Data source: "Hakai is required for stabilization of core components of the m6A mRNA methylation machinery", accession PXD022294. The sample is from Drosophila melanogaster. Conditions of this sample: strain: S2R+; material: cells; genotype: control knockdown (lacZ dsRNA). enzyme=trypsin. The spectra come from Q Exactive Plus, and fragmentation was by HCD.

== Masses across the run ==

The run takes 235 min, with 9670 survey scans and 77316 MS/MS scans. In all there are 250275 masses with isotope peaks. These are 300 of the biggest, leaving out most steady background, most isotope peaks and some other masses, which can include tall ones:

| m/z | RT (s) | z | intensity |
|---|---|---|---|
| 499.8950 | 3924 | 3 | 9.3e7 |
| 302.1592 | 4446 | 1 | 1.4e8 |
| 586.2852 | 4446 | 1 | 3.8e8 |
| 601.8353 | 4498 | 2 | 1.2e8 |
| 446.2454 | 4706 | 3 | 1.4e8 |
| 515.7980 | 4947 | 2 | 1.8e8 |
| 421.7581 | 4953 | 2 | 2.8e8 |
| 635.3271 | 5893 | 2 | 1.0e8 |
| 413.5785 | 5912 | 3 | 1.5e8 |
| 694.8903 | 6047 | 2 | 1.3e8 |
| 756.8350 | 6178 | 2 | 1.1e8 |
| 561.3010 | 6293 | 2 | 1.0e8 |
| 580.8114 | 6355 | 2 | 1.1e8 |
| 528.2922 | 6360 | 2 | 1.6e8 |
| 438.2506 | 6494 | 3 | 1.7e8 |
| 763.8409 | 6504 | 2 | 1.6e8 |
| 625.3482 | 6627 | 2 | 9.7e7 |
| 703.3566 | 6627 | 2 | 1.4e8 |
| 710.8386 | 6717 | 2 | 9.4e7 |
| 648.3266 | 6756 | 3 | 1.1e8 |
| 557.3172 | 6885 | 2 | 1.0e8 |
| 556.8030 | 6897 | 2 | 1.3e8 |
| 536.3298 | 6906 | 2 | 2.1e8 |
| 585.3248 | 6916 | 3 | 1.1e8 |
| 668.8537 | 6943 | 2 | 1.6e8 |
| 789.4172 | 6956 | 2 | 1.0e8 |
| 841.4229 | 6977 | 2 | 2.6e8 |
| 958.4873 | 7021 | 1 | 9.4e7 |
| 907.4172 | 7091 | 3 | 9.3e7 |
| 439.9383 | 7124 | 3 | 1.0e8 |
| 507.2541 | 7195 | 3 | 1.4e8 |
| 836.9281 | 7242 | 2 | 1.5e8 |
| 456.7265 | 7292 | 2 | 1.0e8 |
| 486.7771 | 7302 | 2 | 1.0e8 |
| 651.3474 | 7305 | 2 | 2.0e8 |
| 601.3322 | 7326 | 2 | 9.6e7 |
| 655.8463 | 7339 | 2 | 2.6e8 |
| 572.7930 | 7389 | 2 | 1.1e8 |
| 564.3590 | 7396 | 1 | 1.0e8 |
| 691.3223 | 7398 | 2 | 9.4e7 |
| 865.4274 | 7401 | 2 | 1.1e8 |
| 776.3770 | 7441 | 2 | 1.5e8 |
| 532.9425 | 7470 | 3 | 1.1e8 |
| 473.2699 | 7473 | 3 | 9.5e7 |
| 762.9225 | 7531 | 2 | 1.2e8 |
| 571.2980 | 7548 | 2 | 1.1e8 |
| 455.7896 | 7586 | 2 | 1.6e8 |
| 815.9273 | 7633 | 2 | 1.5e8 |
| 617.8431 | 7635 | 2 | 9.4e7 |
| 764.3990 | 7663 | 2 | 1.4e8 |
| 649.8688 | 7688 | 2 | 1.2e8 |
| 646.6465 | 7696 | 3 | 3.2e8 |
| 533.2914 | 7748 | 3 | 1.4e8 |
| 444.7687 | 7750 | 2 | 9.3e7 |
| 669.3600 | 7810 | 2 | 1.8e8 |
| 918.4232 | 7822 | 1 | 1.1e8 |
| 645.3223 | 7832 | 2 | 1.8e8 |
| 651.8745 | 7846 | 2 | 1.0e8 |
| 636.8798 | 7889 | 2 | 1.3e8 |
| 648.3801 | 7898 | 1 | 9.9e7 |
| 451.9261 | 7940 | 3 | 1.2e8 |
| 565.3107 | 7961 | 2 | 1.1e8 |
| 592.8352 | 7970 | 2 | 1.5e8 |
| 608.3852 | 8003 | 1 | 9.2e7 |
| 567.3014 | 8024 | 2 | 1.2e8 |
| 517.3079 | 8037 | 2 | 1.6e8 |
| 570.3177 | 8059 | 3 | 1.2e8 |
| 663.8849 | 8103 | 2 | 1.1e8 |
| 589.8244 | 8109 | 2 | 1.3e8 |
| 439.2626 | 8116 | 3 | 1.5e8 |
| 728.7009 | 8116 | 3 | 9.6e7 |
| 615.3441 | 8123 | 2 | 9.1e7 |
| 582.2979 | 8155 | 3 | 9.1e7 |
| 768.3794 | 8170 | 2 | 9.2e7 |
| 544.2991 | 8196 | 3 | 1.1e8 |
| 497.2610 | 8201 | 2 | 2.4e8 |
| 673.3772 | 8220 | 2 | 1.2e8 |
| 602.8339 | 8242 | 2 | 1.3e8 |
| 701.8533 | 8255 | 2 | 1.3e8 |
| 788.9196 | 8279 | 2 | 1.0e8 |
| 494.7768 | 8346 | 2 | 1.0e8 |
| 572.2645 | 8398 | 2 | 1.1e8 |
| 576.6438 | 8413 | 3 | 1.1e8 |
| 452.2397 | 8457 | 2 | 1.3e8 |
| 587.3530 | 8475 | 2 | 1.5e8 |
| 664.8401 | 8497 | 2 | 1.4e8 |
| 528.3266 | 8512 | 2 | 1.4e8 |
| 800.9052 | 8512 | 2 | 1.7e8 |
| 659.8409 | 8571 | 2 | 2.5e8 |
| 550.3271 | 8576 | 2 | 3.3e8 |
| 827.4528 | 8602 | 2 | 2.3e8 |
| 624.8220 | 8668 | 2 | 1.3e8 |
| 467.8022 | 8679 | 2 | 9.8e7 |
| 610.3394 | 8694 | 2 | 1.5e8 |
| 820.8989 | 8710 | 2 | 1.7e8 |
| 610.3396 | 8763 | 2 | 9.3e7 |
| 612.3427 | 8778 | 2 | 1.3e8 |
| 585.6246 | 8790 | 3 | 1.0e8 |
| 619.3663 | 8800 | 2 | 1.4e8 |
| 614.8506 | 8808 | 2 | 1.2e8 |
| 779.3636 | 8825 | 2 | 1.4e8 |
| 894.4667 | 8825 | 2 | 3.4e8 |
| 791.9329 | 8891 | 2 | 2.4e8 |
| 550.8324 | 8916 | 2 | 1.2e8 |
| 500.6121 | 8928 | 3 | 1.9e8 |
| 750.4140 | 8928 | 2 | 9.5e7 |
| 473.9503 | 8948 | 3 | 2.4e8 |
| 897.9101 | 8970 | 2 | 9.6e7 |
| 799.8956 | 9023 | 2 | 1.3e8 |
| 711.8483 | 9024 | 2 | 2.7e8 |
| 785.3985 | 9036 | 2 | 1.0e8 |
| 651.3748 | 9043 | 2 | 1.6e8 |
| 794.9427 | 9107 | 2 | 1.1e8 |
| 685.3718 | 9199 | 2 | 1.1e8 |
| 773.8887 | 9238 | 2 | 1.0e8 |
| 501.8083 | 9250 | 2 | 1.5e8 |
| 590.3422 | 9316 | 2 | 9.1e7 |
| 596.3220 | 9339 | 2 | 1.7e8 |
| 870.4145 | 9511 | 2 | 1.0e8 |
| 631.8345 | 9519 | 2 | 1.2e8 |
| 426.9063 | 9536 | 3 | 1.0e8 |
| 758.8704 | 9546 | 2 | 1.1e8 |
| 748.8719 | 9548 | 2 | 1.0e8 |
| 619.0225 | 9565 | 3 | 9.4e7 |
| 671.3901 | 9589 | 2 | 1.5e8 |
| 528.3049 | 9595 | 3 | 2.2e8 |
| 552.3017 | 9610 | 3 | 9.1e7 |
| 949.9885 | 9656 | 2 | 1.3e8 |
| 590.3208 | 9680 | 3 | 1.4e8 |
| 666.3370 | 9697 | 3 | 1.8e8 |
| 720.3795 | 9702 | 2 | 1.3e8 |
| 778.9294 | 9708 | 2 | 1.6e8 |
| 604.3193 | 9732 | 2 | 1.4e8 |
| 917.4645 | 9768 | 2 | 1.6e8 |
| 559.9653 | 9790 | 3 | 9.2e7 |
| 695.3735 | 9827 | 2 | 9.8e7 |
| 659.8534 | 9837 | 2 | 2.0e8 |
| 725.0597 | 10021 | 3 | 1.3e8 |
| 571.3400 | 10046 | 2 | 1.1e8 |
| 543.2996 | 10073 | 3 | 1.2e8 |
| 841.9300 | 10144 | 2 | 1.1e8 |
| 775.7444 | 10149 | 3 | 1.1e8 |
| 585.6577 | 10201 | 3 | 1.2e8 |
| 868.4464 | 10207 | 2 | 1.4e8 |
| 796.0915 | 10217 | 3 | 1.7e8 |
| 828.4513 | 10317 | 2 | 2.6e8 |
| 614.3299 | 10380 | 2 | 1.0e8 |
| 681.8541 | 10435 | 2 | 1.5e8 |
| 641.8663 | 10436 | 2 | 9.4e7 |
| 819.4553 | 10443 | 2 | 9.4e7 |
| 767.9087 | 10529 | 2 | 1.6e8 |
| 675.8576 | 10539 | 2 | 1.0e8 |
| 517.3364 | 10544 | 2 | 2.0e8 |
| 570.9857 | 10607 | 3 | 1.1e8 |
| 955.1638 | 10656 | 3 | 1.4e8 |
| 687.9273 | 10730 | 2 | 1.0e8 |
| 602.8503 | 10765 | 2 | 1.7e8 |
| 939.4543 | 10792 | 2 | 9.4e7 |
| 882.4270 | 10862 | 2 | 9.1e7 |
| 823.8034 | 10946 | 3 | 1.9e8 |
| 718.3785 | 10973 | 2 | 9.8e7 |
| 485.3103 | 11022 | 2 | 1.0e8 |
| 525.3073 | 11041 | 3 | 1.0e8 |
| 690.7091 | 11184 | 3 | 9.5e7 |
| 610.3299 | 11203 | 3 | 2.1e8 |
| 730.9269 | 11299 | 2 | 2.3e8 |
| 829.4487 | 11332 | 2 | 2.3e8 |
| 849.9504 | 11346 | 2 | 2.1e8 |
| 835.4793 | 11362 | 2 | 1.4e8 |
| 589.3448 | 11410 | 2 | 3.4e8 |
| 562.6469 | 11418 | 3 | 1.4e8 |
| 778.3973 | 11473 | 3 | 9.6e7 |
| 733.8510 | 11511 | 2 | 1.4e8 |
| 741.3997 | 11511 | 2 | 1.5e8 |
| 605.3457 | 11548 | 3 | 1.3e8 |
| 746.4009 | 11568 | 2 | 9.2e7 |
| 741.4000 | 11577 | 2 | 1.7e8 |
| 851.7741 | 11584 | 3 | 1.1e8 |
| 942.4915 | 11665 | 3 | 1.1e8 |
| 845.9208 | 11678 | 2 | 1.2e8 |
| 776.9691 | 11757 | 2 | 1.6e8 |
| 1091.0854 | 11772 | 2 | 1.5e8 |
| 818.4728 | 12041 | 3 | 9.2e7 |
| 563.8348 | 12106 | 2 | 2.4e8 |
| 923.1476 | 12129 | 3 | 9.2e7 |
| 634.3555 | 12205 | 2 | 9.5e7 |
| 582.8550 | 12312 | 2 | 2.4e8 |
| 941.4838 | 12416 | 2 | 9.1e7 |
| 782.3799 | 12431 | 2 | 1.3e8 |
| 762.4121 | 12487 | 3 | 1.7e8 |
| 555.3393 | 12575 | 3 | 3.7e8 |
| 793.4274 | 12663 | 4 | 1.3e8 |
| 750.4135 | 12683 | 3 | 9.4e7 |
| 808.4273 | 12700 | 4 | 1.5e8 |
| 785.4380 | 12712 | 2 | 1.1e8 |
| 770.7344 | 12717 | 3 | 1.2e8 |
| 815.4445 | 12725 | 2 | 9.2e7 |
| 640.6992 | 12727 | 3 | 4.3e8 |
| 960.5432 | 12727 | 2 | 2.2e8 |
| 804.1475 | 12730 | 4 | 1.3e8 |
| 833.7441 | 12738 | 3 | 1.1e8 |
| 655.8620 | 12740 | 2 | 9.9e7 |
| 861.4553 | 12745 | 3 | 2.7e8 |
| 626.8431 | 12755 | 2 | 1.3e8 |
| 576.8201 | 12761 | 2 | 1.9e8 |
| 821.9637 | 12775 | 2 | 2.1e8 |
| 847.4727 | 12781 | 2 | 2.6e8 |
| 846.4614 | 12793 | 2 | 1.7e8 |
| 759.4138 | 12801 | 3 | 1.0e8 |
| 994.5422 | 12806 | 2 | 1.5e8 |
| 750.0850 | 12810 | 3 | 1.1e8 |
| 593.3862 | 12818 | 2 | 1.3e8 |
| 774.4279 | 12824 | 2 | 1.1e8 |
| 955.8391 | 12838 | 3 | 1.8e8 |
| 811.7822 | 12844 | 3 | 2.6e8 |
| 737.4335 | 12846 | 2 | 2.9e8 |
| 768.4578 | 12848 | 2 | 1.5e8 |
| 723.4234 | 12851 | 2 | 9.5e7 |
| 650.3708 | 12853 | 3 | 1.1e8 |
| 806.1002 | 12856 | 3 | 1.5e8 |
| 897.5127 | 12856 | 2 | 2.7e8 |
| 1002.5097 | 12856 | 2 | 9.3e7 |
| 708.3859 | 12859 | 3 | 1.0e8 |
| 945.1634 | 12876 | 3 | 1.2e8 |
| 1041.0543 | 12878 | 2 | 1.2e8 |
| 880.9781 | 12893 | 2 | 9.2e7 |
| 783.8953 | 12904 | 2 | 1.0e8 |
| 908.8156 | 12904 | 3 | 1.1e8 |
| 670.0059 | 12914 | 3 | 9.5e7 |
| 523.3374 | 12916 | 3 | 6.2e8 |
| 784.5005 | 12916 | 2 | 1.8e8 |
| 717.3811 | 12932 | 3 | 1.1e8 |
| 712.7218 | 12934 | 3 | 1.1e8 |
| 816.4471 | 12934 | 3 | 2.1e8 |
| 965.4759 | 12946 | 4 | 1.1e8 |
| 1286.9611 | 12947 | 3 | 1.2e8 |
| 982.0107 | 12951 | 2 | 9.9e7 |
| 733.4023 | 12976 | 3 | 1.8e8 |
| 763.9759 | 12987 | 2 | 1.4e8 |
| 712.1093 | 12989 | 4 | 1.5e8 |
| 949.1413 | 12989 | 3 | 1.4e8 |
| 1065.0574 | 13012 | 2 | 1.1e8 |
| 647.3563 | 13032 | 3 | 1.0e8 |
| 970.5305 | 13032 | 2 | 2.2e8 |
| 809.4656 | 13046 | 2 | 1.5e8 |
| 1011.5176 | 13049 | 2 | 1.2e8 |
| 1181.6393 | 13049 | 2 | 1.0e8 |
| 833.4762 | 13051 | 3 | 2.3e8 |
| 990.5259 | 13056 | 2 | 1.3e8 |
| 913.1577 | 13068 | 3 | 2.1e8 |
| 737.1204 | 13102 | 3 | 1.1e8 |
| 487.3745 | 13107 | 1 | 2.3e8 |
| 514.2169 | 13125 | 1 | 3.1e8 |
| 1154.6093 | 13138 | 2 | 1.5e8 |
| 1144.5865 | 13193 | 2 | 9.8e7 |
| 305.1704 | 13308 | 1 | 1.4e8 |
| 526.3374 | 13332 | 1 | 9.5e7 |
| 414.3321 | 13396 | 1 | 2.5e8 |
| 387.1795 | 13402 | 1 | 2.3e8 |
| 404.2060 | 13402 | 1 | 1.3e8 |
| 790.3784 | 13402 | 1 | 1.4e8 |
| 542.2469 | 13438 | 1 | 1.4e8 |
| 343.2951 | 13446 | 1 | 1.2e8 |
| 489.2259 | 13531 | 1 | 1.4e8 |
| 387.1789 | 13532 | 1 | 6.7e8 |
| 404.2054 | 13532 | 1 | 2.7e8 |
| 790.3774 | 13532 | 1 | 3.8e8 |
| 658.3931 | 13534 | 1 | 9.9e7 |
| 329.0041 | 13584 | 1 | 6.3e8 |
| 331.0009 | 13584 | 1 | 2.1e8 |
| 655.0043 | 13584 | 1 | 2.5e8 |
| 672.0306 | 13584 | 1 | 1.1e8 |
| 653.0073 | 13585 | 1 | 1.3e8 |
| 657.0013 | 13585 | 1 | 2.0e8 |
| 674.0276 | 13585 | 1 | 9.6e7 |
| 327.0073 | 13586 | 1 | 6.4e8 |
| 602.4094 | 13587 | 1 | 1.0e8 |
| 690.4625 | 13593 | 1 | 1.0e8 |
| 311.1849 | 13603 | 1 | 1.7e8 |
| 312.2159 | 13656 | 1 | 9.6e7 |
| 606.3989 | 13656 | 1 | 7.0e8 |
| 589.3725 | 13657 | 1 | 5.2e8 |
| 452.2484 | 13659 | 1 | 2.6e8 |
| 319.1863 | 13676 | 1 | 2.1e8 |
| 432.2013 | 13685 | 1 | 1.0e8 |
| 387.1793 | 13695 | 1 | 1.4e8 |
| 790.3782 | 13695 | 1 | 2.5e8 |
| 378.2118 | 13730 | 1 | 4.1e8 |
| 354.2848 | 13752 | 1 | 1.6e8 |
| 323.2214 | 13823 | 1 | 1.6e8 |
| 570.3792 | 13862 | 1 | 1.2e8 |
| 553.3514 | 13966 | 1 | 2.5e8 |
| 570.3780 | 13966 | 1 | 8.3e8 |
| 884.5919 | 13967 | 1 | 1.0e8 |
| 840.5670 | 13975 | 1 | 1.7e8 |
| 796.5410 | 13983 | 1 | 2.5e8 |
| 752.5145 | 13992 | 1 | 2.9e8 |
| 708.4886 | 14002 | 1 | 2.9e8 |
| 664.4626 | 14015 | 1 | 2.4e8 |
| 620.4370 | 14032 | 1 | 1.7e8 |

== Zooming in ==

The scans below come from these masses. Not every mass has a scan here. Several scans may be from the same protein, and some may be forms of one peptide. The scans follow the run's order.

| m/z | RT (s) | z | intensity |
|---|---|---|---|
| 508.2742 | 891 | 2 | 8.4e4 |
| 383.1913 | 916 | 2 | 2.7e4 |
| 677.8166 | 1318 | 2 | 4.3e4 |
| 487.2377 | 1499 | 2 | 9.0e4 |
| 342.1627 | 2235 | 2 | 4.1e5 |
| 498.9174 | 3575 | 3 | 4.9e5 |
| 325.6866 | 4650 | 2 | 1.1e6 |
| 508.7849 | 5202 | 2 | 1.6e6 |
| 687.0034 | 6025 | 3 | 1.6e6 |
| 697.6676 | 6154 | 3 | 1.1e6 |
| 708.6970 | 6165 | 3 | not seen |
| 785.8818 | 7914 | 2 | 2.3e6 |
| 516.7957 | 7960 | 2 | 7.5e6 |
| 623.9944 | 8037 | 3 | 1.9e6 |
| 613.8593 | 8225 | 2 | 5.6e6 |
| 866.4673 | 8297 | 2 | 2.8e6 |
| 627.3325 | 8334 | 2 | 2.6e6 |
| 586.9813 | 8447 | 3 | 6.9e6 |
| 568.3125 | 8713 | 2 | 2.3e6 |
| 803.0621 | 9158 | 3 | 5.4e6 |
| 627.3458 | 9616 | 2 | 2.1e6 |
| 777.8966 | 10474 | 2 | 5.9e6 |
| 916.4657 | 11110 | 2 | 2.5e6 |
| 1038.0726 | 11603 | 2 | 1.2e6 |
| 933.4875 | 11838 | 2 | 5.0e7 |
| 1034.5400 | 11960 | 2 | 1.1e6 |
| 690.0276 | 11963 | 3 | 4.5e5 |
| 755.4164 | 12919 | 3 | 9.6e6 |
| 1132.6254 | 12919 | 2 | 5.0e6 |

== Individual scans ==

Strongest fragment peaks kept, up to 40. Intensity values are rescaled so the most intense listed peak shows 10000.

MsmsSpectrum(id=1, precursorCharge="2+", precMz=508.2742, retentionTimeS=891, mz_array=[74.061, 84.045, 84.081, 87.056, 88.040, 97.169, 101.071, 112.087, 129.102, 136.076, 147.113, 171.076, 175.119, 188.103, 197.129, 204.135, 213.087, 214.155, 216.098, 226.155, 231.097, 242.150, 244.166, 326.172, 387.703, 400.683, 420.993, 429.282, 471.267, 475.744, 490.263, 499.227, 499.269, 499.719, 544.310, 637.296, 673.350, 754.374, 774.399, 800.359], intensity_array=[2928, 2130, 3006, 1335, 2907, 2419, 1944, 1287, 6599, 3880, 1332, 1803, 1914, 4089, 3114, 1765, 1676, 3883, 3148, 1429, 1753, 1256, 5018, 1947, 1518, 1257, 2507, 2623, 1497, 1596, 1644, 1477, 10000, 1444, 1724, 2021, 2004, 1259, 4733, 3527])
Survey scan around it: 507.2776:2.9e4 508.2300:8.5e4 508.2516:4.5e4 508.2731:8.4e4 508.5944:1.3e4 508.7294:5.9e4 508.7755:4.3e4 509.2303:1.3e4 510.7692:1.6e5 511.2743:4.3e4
Potential peptides: {"QITEDGKPK": "confident"}
Assigned peaks: 74.061 (immonium T), 84.045 (immonium E-H2O), 84.081 (immonium K-NH3), 88.040 (immonium D), 101.071 (a1), 129.102 (y1-H2O), 147.113 (y1), 214.155 (a2), 226.155 (y2-H2O), 242.150 (b2), 244.166 (y2), 326.172 (b3-NH3), 387.703 (y7(2+)), 429.282 (y4), 499.269 (p-H2O(2+)), 544.310 (y5), 673.350 (y6), 754.374 (b7-H2O), 774.399 (y7)

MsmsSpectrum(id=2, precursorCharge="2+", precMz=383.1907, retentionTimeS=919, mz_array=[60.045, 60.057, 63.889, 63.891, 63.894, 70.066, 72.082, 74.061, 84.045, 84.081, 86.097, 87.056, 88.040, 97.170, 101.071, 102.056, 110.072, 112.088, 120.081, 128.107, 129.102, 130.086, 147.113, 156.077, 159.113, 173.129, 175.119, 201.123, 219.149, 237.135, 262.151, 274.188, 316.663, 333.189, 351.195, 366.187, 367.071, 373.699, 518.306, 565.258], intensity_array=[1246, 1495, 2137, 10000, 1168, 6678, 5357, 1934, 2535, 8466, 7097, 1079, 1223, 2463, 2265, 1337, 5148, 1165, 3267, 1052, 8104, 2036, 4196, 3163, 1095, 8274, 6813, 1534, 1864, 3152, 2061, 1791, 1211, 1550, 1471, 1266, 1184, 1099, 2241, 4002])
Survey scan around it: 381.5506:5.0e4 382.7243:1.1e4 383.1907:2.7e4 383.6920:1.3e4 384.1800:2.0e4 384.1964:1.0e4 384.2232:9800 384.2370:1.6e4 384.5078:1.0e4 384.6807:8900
Potential peptides: {"SISTDSR": "leaning"}
Assigned peaks: 60.045 (a1), 74.061 (immonium T), 86.097 (immonium L/I), 88.040 (immonium D), 112.088 (immonium R-NH3), 173.129 (a2), 175.119 (y1), 201.123 (b2), 262.151 (y2), 565.258 (y5)

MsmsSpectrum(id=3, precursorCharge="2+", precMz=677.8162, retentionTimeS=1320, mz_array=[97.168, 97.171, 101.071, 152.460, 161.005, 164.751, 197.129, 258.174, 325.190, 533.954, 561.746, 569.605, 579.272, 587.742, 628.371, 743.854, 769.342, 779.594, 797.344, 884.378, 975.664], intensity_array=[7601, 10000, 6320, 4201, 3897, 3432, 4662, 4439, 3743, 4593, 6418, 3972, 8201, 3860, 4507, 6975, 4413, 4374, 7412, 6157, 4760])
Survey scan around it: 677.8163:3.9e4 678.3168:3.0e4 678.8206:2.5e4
Potential peptides: {"LTQQSSMGSSGSGK": "tentative"}
Assigned peaks: 101.071 (immonium Q), 197.129 (b2-H2O), 325.190 (b3-H2O), 561.746 (y12-H2O(2+)), 579.272 (y7), 797.344 (y9), 884.378 (y10)

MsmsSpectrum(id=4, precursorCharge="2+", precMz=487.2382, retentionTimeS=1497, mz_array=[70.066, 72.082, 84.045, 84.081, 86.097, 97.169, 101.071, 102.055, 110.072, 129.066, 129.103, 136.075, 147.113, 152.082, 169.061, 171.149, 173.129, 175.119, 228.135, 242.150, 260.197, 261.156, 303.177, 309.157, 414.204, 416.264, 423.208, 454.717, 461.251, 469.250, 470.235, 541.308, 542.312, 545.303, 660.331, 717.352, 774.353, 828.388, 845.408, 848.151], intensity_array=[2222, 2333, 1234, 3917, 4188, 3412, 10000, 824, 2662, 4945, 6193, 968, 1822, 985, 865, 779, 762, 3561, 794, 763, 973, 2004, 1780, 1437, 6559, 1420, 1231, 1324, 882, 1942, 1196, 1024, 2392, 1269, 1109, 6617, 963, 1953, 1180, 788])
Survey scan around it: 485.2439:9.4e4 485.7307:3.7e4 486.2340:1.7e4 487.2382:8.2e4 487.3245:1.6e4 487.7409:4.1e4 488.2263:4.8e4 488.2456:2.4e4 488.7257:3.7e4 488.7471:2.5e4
Potential peptides: {"GAQGDELQR": "confident"}
Assigned peaks: 84.045 (immonium E-H2O), 86.097 (immonium L/I), 101.071 (a2), 102.055 (immonium E), 129.066 (b2), 175.119 (y1), 242.150 (internal-LQ), 303.177 (y2), 414.204 (y7-H2O(2+)), 416.264 (y3), 423.208 (y7(2+)), 545.303 (y4), 660.331 (y5), 717.352 (y6), 828.388 (y7-NH3), 845.408 (y7)

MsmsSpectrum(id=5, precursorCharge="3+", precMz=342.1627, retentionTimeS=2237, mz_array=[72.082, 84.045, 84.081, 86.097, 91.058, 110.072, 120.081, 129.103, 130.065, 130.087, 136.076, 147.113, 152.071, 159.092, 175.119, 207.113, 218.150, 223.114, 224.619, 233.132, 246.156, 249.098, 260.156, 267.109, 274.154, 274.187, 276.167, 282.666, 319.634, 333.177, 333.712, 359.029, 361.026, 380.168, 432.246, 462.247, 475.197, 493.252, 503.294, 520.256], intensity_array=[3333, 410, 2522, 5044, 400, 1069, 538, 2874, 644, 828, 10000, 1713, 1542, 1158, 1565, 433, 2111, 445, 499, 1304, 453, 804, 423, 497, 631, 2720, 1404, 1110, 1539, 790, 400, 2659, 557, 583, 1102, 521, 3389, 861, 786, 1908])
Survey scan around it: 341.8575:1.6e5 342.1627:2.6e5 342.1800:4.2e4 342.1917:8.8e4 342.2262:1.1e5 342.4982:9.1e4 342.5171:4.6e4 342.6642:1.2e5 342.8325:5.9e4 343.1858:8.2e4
Potential peptides: no peptide assigned

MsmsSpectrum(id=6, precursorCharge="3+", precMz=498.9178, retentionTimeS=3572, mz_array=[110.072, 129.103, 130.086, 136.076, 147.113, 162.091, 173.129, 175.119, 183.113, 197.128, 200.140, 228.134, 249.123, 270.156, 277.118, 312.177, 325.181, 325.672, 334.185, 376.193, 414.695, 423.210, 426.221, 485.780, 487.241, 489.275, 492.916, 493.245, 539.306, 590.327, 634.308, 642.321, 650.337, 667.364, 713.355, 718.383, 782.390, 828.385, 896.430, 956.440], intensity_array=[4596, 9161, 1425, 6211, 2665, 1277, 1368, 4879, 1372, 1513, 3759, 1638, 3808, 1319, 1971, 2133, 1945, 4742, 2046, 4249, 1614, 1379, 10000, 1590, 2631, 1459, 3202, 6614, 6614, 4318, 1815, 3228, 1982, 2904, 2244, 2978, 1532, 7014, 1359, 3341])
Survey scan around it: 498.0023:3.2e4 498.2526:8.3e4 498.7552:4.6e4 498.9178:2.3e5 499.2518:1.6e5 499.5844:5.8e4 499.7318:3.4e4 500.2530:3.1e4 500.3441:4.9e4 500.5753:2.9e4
Potential peptides: {"NLREEADQLNHR": "confident"}
Assigned peaks: 110.072 (immonium H), 175.119 (y1), 200.140 (a2), 228.134 (b2), 270.156 (y4(2+)), 312.177 (y2), 325.672 (y5-NH3(2+)), 334.185 (y5(2+)), 414.695 (b7(2+)), 423.210 (y10(3+)), 426.221 (y3), 492.916 (p-H2O(3+)), 493.245 (p-NH3(3+)), 539.306 (y4), 634.308 (y10(2+)), 642.321 (b5), 650.337 (y5-NH3), 667.364 (y5), 713.355 (b6), 782.390 (y6), 828.385 (b7), 956.440 (b8)

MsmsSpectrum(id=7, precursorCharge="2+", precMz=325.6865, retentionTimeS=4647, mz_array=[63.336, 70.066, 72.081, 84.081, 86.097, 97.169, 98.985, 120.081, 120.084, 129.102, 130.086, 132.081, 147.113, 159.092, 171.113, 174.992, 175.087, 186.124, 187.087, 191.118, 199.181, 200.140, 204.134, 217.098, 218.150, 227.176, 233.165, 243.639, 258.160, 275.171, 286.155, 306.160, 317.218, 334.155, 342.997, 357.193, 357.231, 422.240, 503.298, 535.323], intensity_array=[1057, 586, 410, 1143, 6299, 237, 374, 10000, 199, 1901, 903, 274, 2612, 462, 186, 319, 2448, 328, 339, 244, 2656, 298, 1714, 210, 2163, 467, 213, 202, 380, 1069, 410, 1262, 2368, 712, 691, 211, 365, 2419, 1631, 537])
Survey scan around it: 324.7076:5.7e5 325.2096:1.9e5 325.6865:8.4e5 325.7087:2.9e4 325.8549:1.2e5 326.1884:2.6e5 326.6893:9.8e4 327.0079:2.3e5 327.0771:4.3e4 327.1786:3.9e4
Potential peptides: not identified

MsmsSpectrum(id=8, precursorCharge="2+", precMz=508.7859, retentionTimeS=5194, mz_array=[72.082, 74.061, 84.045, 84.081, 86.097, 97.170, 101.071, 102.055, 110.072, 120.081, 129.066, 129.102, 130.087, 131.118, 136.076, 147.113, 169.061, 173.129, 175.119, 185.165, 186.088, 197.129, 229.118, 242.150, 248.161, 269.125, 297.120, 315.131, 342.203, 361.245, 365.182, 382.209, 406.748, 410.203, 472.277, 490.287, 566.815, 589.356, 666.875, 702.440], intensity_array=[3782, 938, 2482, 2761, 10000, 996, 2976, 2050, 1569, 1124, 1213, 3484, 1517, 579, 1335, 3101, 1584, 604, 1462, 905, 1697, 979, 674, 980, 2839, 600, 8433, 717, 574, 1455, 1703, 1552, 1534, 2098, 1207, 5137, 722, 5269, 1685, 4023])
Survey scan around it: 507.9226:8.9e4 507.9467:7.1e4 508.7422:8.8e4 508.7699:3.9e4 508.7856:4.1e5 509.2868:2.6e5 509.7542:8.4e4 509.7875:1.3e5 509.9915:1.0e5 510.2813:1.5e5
Potential peptides: {"QGEILEVTK": "confident"}
Assigned peaks: 72.082 (immonium V), 74.061 (immonium T), 84.045 (immonium E-H2O), 84.081 (immonium K-NH3), 86.097 (immonium L/I), 101.071 (a1), 102.055 (immonium E), 129.102 (y1-H2O), 130.087 (y1-NH3), 147.113 (y1), 169.061 (b2-NH3), 186.088 (b2), 229.118 (internal-EV), 248.161 (y2), 297.120 (b3-H2O), 315.131 (b3), 342.203 (internal-LEV), 410.203 (b4-H2O), 589.356 (y5), 702.440 (y6)

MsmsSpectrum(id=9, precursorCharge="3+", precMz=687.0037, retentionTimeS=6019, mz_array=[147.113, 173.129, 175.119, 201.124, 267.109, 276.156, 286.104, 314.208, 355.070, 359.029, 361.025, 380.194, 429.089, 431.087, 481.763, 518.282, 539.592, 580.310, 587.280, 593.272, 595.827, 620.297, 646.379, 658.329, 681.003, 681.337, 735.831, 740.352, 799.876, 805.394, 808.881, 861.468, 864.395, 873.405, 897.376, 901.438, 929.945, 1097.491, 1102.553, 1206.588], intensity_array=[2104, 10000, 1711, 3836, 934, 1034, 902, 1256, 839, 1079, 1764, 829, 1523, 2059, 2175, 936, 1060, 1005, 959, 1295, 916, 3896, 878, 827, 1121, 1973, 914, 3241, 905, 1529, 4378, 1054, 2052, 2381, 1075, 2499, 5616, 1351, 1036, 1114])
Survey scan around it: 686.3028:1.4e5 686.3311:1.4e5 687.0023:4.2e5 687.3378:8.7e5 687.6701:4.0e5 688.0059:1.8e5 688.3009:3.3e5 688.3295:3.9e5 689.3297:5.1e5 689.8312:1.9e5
Potential peptides: {"SILEHSWEDTSQKEIEK": "confident"}
Assigned peaks: 147.113 (y1), 173.129 (a2), 201.124 (b2), 267.109 (internal-EH), 276.156 (y2), 314.208 (b3), 380.194 (internal-LEH), 481.763 (y8(2+)), 518.282 (y4), 580.310 (b5), 620.297 (y15(3+)), 646.379 (y5), 681.003 (p-H2O(3+)), 681.337 (p-H2O(3+) iso1), 740.352 (y12(2+)), 799.876 (y13-H2O(2+)), 808.881 (y13(2+)), 861.468 (y7), 864.395 (y14-H2O(2+)), 873.405 (y14(2+)), 929.945 (y15(2+)), 1097.491 (b9), 1206.588 (y10)

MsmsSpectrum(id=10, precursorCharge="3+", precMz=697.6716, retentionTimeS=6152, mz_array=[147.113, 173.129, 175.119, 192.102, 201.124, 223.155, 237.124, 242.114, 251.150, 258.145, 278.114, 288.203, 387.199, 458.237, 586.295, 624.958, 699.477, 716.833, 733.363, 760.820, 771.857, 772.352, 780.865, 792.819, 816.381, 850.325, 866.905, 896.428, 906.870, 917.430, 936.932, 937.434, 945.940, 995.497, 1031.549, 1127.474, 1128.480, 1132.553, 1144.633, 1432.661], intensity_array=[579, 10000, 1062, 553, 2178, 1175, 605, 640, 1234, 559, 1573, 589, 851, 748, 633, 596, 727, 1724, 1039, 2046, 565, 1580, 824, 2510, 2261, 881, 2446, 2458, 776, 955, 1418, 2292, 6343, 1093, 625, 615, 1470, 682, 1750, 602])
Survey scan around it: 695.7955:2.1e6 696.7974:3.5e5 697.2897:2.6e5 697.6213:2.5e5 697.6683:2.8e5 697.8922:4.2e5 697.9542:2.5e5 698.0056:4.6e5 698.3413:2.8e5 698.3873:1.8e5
Potential peptides: {"SIGTTAQGNEHVYFQAPDR": "fairly confident"}
Assigned peaks: 173.129 (a2), 175.119 (y1), 201.124 (b2), 258.145 (b3), 387.199 (y3), 458.237 (y4), 586.295 (y5), 716.833 (y12(2+)), 733.363 (y6), 771.857 (y13-H2O(2+)), 772.352 (y13-NH3(2+)), 780.865 (y13(2+)), 816.381 (y14(2+)), 866.905 (y15(2+)), 896.428 (y7), 917.430 (y16(2+)), 936.932 (y17-H2O(2+)), 937.434 (y17-NH3(2+)), 945.940 (y17(2+)), 995.497 (y8), 1132.553 (y9), 1432.661 (y12)

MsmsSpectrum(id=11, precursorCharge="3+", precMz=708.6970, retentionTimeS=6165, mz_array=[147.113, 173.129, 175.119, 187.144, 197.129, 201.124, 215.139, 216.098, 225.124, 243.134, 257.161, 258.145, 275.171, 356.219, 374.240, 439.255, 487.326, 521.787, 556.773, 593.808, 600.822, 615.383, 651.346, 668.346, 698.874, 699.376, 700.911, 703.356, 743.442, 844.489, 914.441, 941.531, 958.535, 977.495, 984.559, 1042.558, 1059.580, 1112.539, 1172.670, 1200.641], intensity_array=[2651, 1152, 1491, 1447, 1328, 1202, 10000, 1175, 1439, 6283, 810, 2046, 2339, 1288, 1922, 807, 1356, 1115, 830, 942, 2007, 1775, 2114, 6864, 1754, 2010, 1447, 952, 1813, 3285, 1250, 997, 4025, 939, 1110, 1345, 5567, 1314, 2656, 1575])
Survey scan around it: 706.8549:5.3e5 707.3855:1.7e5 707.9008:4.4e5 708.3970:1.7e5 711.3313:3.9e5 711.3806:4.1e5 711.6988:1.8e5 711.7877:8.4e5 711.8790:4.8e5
Potential peptides: {"AVDNLKNEKPTFFNTETR": "tentative"}
Assigned peaks: 175.119 (y1), 258.145 (a3), 556.773 (y9(2+)), 914.441 (y7), 977.495 (y16(2+)), 1112.539 (y9)
Probably co-isolated: EILTNTQQLVQK, 2+, precursor 707.90. Ions: 147.113 (y1), 243.134 (b2), 275.171 (y2), 356.219 (b3), 374.240 (y3), 487.326 (y4), 615.383 (y5), 743.442 (y6), 844.489 (y7), 958.535 (y8), 1059.580 (y9), 1172.670 (y10)

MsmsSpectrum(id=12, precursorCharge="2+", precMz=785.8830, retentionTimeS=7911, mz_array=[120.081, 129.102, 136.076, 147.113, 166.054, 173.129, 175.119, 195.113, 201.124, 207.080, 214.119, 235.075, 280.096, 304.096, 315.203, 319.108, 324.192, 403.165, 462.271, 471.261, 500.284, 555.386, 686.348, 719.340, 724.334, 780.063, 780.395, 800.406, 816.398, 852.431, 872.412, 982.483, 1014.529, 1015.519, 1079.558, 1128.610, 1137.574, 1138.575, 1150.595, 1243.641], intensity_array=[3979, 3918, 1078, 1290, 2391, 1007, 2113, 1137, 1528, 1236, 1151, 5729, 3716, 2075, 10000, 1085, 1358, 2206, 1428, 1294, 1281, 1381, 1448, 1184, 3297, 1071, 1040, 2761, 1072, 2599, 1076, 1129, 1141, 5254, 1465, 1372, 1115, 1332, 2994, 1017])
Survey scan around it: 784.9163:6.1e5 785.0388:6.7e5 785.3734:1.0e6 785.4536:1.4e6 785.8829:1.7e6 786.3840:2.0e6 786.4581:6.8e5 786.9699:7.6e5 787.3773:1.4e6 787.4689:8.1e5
Potential peptides: {"M[Oxidation]SSVANIKPLSFNM[Oxidation]": "confident"}
Assigned peaks: 120.081 (immonium F), 166.054 (y1), 207.080 (a2), 235.075 (b2), 280.096 (y2), 304.096 (b3-H2O), 403.165 (b4-H2O), 719.340 (b7), 724.334 (y6), 852.431 (y7), 1079.558 (y9), 1150.595 (y10)

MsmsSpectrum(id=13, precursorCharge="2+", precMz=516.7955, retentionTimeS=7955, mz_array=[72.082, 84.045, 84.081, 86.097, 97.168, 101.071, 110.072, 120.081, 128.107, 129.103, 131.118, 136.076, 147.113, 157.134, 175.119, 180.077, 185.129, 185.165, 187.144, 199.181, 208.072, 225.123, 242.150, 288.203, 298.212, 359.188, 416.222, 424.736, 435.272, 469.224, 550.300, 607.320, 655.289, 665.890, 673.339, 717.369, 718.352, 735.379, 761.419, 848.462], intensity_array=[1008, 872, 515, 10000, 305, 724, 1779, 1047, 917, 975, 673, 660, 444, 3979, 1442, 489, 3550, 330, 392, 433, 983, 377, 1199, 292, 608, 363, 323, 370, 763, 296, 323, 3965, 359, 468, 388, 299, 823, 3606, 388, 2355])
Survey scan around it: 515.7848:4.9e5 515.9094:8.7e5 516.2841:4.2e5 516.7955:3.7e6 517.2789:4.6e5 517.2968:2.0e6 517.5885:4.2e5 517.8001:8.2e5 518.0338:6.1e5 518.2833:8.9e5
Potential peptides: {"ALLQGDFIR": "confident"}
Assigned peaks: 84.045 (immonium Q-NH3), 86.097 (immonium L/I), 101.071 (immonium Q), 120.081 (immonium F), 157.134 (a2), 175.119 (y1), 185.129 (b2), 242.150 (internal-LQ), 288.203 (y2), 298.212 (b3), 359.188 (y6-H2O(2+)), 416.222 (y7-NH3(2+)), 424.736 (y7(2+)), 435.272 (y3), 550.300 (y4), 607.320 (y5), 717.369 (y6-H2O), 718.352 (y6-NH3), 735.379 (y6), 848.462 (y7)

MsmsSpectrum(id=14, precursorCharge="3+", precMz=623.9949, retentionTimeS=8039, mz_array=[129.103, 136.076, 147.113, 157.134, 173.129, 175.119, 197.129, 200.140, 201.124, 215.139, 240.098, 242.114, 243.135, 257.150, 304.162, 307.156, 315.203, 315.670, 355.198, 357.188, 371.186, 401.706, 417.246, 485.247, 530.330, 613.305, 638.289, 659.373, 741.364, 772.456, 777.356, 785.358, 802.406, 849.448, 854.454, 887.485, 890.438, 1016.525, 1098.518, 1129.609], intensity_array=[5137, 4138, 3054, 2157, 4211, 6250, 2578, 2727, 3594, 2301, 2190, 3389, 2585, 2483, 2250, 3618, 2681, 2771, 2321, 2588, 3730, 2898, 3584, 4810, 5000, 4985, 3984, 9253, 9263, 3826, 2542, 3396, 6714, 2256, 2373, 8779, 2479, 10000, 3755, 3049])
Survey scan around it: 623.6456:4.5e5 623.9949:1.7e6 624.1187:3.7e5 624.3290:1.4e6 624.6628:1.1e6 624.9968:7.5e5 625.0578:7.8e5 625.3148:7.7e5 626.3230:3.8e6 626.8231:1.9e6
Potential peptides: {"RAEQQQLEDIELLER": "confident"}
Assigned peaks: 175.119 (y1), 215.139 (internal-LE-CO), 243.135 (internal-LE), 304.162 (y2), 307.156 (b5(2+)), 357.188 (b3), 371.186 (b6(2+)), 417.246 (y3), 485.247 (b4), 530.330 (y4), 613.305 (b5), 659.373 (y5), 741.364 (b6), 772.456 (y6), 854.454 (b7), 887.485 (y7), 1016.525 (y8), 1098.518 (b9), 1129.609 (y9)

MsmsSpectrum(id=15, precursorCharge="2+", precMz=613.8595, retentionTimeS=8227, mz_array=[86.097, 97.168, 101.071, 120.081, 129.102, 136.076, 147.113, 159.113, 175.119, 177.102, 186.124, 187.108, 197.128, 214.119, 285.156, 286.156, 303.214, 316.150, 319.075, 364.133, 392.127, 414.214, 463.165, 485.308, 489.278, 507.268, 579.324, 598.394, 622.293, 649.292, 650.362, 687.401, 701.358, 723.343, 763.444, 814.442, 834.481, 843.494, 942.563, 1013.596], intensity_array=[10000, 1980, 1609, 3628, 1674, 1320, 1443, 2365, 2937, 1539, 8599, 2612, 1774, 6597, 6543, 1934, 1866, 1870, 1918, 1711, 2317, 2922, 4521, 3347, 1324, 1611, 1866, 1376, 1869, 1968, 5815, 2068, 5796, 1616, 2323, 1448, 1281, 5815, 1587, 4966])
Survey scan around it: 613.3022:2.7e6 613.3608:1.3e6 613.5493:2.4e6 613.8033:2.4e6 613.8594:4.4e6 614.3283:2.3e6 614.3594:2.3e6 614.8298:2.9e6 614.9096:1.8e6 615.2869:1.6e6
Potential peptides: {"NVAVGVAQDLIK": "fairly confident"}
Assigned peaks: 86.097 (immonium L/I), 101.071 (immonium Q), 129.102 (y1-H2O), 147.113 (y1), 186.124 (a2), 214.119 (b2), 285.156 (b3), 687.401 (y6), 843.494 (y8), 942.563 (y9), 1013.596 (y10)

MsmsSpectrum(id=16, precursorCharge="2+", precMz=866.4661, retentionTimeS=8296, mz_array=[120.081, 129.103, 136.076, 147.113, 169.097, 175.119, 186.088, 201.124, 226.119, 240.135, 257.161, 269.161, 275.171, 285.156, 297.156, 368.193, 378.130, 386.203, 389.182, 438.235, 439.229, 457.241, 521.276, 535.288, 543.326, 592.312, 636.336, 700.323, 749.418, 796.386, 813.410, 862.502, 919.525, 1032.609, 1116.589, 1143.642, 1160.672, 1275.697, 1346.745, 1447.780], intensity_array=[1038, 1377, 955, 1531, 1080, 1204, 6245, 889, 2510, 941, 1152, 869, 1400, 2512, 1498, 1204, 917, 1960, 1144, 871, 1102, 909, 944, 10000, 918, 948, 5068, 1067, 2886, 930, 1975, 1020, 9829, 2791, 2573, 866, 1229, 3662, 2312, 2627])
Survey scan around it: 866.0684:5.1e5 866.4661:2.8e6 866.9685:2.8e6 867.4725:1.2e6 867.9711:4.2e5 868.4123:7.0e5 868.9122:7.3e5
Potential peptides: {"ANVTADQIGIITPYQK": "confident"}
Assigned peaks: 129.103 (y1-H2O), 136.076 (immonium Y), 147.113 (y1), 186.088 (b2), 201.124 (internal-VT), 257.161 (a3), 275.171 (y2), 285.156 (b3), 368.193 (b4-H2O), 386.203 (b4), 389.182 (internal-PYQ), 438.235 (y3), 439.229 (b5-H2O), 457.241 (b5), 535.288 (y4), 636.336 (y5), 700.323 (b7), 749.418 (y6), 796.386 (b8-NH3), 813.410 (b8), 862.502 (y7), 919.525 (y8), 1032.609 (y9), 1143.642 (y10-NH3), 1160.672 (y10), 1275.697 (y11), 1447.780 (y13)

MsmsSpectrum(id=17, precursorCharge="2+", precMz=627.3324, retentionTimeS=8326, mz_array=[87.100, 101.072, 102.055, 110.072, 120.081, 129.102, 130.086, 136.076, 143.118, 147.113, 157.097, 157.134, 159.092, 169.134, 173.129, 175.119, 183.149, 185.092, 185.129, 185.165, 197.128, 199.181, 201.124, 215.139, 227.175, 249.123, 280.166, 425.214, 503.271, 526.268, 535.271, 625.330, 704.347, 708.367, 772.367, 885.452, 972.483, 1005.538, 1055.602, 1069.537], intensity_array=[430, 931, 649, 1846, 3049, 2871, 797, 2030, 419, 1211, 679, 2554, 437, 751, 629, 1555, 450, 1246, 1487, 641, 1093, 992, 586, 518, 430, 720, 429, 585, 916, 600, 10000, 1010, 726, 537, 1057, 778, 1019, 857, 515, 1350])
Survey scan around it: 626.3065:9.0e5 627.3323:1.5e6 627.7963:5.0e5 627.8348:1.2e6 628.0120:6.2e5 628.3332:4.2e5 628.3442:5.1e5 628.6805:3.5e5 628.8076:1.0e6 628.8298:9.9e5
Potential peptides: {"ALPSIM[Oxidation]SIYSR": "confident"}
Assigned peaks: 136.076 (immonium Y), 157.097 (internal-PS-CO), 157.134 (a2), 173.129 (internal-SI-CO), 175.119 (y1), 185.092 (internal-PS), 185.129 (b2), 201.124 (internal-SI), 425.214 (y3), 503.271 (y9-CH4SO(2+)), 526.268 (y9-H2O(2+)), 535.271 (y9(2+)), 625.330 (y5), 708.367 (y6-CH4SO), 772.367 (y6), 885.452 (y7), 972.483 (y8), 1005.538 (y9-CH4SO), 1069.537 (y9)

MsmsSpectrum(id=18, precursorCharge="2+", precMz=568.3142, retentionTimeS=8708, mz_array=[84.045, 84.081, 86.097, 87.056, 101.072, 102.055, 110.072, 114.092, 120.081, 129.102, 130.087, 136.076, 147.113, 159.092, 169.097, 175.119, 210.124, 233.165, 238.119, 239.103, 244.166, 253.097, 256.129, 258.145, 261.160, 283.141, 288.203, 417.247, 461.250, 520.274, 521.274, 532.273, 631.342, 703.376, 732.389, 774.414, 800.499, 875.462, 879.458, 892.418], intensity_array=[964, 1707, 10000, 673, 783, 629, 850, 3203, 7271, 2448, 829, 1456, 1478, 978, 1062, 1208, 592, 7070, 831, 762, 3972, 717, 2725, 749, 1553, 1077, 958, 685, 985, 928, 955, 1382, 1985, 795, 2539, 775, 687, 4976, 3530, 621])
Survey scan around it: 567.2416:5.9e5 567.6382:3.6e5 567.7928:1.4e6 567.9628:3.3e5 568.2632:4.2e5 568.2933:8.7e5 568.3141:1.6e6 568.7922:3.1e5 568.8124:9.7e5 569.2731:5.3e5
Potential peptides: {"FITAELWQK": "fairly confident"}
Assigned peaks: 84.045 (immonium E-H2O), 84.081 (immonium K-NH3), 86.097 (immonium L/I), 101.072 (immonium Q), 102.055 (immonium E), 120.081 (immonium F), 129.102 (y1-H2O), 130.087 (y1-NH3), 147.113 (y1), 159.092 (immonium W), 233.165 (a2), 258.145 (y2-NH3), 261.160 (b2), 461.250 (y3), 703.376 (y5), 774.414 (y6), 875.462 (y7)

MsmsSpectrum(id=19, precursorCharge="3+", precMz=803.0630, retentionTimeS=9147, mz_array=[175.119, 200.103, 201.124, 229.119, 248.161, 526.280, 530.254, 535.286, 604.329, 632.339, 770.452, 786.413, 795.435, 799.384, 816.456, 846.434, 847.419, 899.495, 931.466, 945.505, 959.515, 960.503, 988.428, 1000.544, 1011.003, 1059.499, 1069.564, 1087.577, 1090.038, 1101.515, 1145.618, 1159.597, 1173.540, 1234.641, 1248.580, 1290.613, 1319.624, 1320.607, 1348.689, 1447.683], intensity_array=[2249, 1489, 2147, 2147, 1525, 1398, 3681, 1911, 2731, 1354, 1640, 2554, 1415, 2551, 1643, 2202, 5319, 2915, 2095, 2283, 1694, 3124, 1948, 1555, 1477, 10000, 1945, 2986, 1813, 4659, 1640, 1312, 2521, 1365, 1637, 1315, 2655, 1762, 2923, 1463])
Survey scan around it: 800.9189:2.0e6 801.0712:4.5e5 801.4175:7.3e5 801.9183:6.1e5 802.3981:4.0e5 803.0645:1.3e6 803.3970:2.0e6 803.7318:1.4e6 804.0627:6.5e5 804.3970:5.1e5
Potential peptides: {"ASRPLSSSITSFNPYSSSDYIK": "fairly confident"}
Assigned peaks: 201.124 (internal-LS), 530.254 (y9(2+)), 535.286 (b11-H2O(2+)), 786.413 (b8), 799.384 (y7), 899.495 (b9), 1000.544 (b10), 1059.499 (y9), 1069.564 (b11-H2O), 1087.577 (b11), 1173.540 (y10), 1234.641 (b12), 1320.607 (y11), 1348.689 (b13)

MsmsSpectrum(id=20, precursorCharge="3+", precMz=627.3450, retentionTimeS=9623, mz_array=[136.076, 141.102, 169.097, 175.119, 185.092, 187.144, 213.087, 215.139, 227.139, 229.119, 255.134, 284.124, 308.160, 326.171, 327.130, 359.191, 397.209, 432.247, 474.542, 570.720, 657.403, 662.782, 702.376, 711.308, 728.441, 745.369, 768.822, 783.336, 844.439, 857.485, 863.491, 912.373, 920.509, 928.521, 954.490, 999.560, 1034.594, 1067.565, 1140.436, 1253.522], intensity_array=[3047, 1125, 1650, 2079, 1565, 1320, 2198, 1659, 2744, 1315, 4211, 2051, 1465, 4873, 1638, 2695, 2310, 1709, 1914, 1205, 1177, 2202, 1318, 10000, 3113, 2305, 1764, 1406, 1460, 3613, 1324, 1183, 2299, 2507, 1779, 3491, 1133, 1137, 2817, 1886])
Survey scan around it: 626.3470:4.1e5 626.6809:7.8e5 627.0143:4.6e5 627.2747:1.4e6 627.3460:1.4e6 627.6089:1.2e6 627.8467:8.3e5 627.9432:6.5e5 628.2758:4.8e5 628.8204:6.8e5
Potential peptides: {"VYVHM[Oxidation]VVLGPETYILK at M+3": "tentative"}
Assigned peaks: 136.076 (immonium Y), 187.144 (y3(2+)), 432.247 (y7(2+)), 745.369 (b6), 844.439 (b7), 863.491 (y7), 920.509 (y8)

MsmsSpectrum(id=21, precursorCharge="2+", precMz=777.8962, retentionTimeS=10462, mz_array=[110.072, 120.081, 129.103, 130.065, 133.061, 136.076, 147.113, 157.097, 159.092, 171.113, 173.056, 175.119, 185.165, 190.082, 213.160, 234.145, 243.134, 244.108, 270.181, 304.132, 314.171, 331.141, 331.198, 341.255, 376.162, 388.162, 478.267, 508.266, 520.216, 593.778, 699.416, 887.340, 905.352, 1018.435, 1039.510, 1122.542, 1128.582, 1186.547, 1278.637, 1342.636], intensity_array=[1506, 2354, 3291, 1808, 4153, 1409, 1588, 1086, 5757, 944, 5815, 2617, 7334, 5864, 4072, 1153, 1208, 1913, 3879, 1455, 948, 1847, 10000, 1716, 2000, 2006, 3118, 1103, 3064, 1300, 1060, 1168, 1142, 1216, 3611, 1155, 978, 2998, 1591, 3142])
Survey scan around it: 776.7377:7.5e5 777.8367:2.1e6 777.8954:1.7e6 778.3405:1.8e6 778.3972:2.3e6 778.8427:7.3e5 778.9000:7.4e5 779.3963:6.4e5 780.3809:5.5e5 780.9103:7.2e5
Potential peptides: {"IVGVM[Oxidation]GEDFLFPSK": "confident"}
Assigned peaks: 120.081 (immonium F), 129.103 (y1-H2O), 147.113 (y1), 157.097 (internal-VG), 185.165 (a2), 213.160 (b2), 234.145 (y2), 270.181 (b3), 304.132 (internal-GVM[Oxidation]), 314.171 (y3-NH3), 331.198 (y3), 478.267 (y4), 593.778 (y10(2+)), 1039.510 (y9), 1122.542 (y10-CH4SO), 1186.547 (y10), 1278.637 (y12-CH4SO), 1342.636 (y12)

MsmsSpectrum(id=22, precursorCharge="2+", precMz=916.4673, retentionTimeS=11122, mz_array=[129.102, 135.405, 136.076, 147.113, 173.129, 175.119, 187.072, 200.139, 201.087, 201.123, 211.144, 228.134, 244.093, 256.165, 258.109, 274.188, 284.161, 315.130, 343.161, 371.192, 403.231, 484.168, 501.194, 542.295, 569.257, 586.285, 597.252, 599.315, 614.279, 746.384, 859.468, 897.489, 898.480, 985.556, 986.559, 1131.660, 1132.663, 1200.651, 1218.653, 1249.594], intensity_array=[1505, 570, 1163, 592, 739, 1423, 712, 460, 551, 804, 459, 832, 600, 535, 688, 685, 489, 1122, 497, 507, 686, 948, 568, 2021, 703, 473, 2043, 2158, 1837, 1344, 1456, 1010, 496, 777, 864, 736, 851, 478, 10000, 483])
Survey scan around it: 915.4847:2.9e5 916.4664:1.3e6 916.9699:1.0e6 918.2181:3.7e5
Potential peptides: {"GEAENIPYVLFGPPGSGK": "confident"}
Assigned peaks: 129.102 (y1-H2O), 136.076 (immonium Y), 147.113 (y1), 187.072 (b2), 200.139 (internal-NI-CO), 201.087 (internal-EA), 211.144 (internal-IP), 228.134 (internal-NI), 244.093 (internal-EN), 258.109 (b3), 315.130 (internal-AEN), 484.168 (b5-NH3), 501.194 (b5), 542.295 (y6), 586.285 (a6), 597.252 (b6-NH3), 599.315 (y7), 614.279 (b6), 746.384 (y8), 859.468 (y9), 1200.651 (y12-H2O), 1218.653 (y12)

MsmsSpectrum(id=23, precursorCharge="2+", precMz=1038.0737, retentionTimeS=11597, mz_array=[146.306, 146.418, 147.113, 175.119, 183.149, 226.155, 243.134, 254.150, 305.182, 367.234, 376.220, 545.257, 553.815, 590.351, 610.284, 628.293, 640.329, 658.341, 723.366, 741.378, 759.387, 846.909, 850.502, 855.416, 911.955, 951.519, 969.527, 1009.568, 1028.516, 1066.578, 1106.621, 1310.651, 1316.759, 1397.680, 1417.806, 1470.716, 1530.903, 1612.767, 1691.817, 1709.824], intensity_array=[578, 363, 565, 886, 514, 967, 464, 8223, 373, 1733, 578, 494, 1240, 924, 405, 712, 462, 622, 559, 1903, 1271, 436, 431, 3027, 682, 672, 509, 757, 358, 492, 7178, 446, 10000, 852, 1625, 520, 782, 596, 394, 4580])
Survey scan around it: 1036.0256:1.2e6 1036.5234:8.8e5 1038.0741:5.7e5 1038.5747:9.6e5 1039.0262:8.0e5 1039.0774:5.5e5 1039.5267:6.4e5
Potential peptides: {"ASGSLELTPLPPPPTSLEIR": "fairly confident"}
Assigned peaks: 175.119 (y1), 243.134 (internal-LE), 545.257 (b6), 553.815 (y10(2+)), 640.329 (b7-H2O), 658.341 (b7), 741.378 (b8-H2O), 759.387 (b8), 951.519 (b10-H2O), 969.527 (b10), 1009.568 (y9), 1066.578 (b11), 1106.621 (y10), 1316.759 (y12), 1417.806 (y13), 1530.903 (y14)

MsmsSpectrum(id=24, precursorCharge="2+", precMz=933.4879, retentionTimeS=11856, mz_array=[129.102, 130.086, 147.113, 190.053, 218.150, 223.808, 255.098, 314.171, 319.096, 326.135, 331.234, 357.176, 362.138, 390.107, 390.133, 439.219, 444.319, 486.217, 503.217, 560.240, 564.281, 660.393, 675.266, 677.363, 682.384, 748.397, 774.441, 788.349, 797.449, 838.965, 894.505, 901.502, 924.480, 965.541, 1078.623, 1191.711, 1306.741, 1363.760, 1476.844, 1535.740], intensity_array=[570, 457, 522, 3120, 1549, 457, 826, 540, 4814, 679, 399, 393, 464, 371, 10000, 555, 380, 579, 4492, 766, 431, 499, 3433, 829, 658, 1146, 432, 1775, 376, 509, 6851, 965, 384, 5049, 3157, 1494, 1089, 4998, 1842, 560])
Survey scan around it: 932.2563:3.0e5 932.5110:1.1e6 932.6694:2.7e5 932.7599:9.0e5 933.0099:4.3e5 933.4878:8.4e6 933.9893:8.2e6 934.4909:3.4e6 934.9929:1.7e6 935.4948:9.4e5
Potential peptides: {"[Acetyl]-M[Oxidation]EALGDLLAPHSELIAK": "confident"}
Assigned peaks: 129.102 (y1-H2O), 130.086 (y1-NH3), 147.113 (y1), 190.053 (b1), 218.150 (y2), 255.098 (b2-CH4SO), 314.171 (internal-EAL), 319.096 (b2), 326.135 (b3-CH4SO), 331.234 (y3), 357.176 (internal-ALGD), 362.138 (a3), 390.133 (b3), 439.219 (b4-CH4SO), 444.319 (y4), 503.217 (b4), 560.240 (b5), 564.281 (internal-PHSEL), 660.393 (y6), 675.266 (b6), 677.363 (internal-PHSELI), 682.384 (y13(2+)), 774.441 (y15(2+)), 788.349 (b7), 797.449 (y7), 838.965 (y16(2+)), 894.505 (y8), 924.480 (p-H2O(2+)), 965.541 (y9), 1078.623 (y10), 1191.711 (y11), 1306.741 (y12), 1363.760 (y13), 1476.844 (y14), 1535.740 (b14)

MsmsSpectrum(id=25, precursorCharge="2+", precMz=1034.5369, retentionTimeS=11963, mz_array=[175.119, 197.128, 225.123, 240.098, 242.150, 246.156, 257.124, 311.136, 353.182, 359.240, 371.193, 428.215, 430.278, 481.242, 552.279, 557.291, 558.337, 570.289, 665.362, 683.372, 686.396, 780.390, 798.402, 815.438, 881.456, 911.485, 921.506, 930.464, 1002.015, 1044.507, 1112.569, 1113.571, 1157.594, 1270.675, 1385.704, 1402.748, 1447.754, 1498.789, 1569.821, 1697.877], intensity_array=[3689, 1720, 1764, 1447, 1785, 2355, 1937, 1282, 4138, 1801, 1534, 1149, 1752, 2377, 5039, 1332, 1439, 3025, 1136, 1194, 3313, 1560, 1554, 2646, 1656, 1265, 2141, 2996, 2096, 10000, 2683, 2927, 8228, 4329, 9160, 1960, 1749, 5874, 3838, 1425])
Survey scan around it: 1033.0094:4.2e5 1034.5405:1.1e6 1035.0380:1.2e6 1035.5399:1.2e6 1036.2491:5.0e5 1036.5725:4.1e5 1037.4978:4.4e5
Potential peptides: {"ELQQALDLLNDEGAQALAR": "confident"}
Assigned peaks: 175.119 (y1), 225.123 (b2-H2O), 242.150 (internal-LQ), 246.156 (y2), 257.124 (internal-QQ), 353.182 (b3-H2O), 359.240 (y3), 371.193 (b3), 428.215 (internal-QALD), 430.278 (y4), 481.242 (b4-H2O), 552.279 (b5-H2O), 558.337 (y5), 570.289 (b5), 665.362 (b6-H2O), 683.372 (b6), 686.396 (y7), 780.390 (b7-H2O), 798.402 (b7), 815.438 (y8), 911.485 (b8), 930.464 (y9), 1044.507 (y10), 1157.594 (y11), 1270.675 (y12), 1385.704 (y13), 1498.789 (y14), 1569.821 (y15), 1697.877 (y16)

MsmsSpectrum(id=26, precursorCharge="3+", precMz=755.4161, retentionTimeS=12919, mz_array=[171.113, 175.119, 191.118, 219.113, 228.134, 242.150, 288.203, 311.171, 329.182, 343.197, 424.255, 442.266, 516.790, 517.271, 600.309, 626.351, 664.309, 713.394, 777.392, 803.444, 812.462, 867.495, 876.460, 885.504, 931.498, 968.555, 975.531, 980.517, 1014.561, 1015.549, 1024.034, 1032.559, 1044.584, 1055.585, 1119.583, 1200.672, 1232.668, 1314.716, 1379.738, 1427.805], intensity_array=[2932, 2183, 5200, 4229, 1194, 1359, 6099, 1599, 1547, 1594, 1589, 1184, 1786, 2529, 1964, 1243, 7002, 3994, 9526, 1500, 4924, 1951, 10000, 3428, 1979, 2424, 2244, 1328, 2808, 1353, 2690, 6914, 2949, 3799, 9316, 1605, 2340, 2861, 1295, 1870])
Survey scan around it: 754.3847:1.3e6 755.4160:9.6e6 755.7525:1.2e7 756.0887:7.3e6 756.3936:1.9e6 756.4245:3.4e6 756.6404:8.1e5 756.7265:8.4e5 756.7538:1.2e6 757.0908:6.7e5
Potential peptides: {"VAGTITTLQFLSGVVLM[Oxidation]NDIR": "confident"}
Assigned peaks: 171.113 (b2), 175.119 (y1), 228.134 (b3), 242.150 (internal-LQ), 288.203 (y2), 311.171 (b4-H2O), 329.182 (b4), 343.197 (internal-TLQ), 424.255 (b5-H2O), 442.266 (b5), 517.271 (y4), 600.309 (y5-CH4SO), 626.351 (b7-H2O), 664.309 (y5), 713.394 (y6-CH4SO), 777.392 (y6), 812.462 (y7-CH4SO), 867.495 (b9-H2O), 876.460 (y7), 885.504 (b9), 968.555 (y9-CH4SO), 975.531 (y8), 1014.561 (b10-H2O), 1015.549 (b10-NH3), 1055.585 (y10-CH4SO), 1119.583 (y10), 1379.738 (y12)
Probably co-isolated: FASGDFNVINGVLQTAHSLFK, 3+, precursor 755.73. Ions: 219.113 (b2), 803.444 (y7), 931.498 (y8), 1044.584 (y9), 1200.672 (y11), 1314.716 (y12), 1427.805 (y13)

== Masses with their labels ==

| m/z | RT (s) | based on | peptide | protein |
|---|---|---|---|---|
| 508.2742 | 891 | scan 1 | QITEDGKPK | Tret1 |
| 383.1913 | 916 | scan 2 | SISTDSR (uncertain) | Tret1, if the peptide is right |
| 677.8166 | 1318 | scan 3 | LTQQSSMGSSGSGK (uncertain) | armi, if the peptide is right |
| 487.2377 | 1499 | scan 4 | GAQGDELQR | Tret1 |
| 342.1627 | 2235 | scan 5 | not assigned | - |
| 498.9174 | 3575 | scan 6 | NLREEADQLNHR | LanB2 |
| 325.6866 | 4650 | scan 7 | not assigned | - |
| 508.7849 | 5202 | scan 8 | QGEILEVTK | armi |
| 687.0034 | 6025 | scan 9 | SILEHSWEDTSQKEIEK | armi |
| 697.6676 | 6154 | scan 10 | SIGTTAQGNEHVYFQAPDR | LanB2 |
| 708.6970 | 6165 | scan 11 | AVDNLKNEKPTFFNTETR (uncertain) | armi, if the peptide is right |
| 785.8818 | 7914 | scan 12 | M[Oxidation]SSVANIKPLSFNM[Oxidation] | Tret1 |
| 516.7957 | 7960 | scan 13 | ALLQGDFIR | armi |
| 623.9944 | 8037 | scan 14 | RAEQQQLEDIELLER | LanB2 |
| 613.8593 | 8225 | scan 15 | NVAVGVAQDLIK | Svil |
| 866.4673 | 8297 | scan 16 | ANVTADQIGIITPYQK | armi |
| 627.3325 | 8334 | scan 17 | ALPSIM[Oxidation]SIYSR | armi |
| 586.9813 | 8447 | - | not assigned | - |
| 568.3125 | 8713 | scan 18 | FITAELWQK | armi |
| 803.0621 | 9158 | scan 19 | ASRPLSSSITSFNPYSSSDYIK | Svil |
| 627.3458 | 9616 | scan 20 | VYVHM[Oxidation]VVLGPETYILK at M+3 (only a guess) | armi, if the peptide is right |
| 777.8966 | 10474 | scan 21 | IVGVM[Oxidation]GEDFLFPSK | armi |
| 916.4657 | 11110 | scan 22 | GEAENIPYVLFGPPGSGK | armi |
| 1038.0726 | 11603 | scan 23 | ASGSLELTPLPPPPTSLEIR | Tret1 |
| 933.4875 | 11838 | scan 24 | [Acetyl]-M[Oxidation]EALGDLLAPHSELIAK | Sugar transporter SWEET (Q9VUN8) |
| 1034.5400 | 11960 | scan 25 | ELQQALDLLNDEGAQALAR | LanB2 |
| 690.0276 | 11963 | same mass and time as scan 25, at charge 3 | ELQQALDLLNDEGAQALAR | LanB2 |
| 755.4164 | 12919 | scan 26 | VAGTITTLQFLSGVVLM[Oxidation]NDIR | Sugar transporter SWEET (Q9VUN8) |
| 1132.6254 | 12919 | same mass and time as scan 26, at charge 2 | VAGTITTLQFLSGVVLM[Oxidation]NDIR | Sugar transporter SWEET (Q9VUN8) |

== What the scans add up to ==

- Scans 1, 4, 12 and 23: 4 peptides of Trehalose transporter 1 (Tret1, A1Z8N1). These scans cover residues 117-136, 145-153, 372-380 and 844-857 of its 857 residues. Scan 2 may belong here too.
- Scans 6, 10, 14 and 25: 4 peptides of Laminin subunit gamma-1 (LanB2, P15215). These scans cover residues 565-583, 1170-1188, 1357-1371 and 1487-1498 of its 1639 residues.
- Scans 8, 9, 13, 16, 17, 18, 21 and 22: 8 peptides of Probable RNA helicase armi (armi, Q6J5K9). These scans cover residues 135-151, 227-235, 336-344, 653-666, 712-729, 771-779, 950-960 and 1038-1053 of its 1188 residues. Scans 3, 11 and 20 may belong here too.
- Scans 15 and 19: 2 peptides of Supervillin, isoform AE (Svil, X2JAM4). These scans cover residues 1207-1228 and 4233-4244 of its 4526 residues.
- Scans 24 and 26: 2 peptides of Sugar transporter SWEET (Dmel\CG7272, Q9VUN8). These scans cover residues 1-38 of its 228 residues.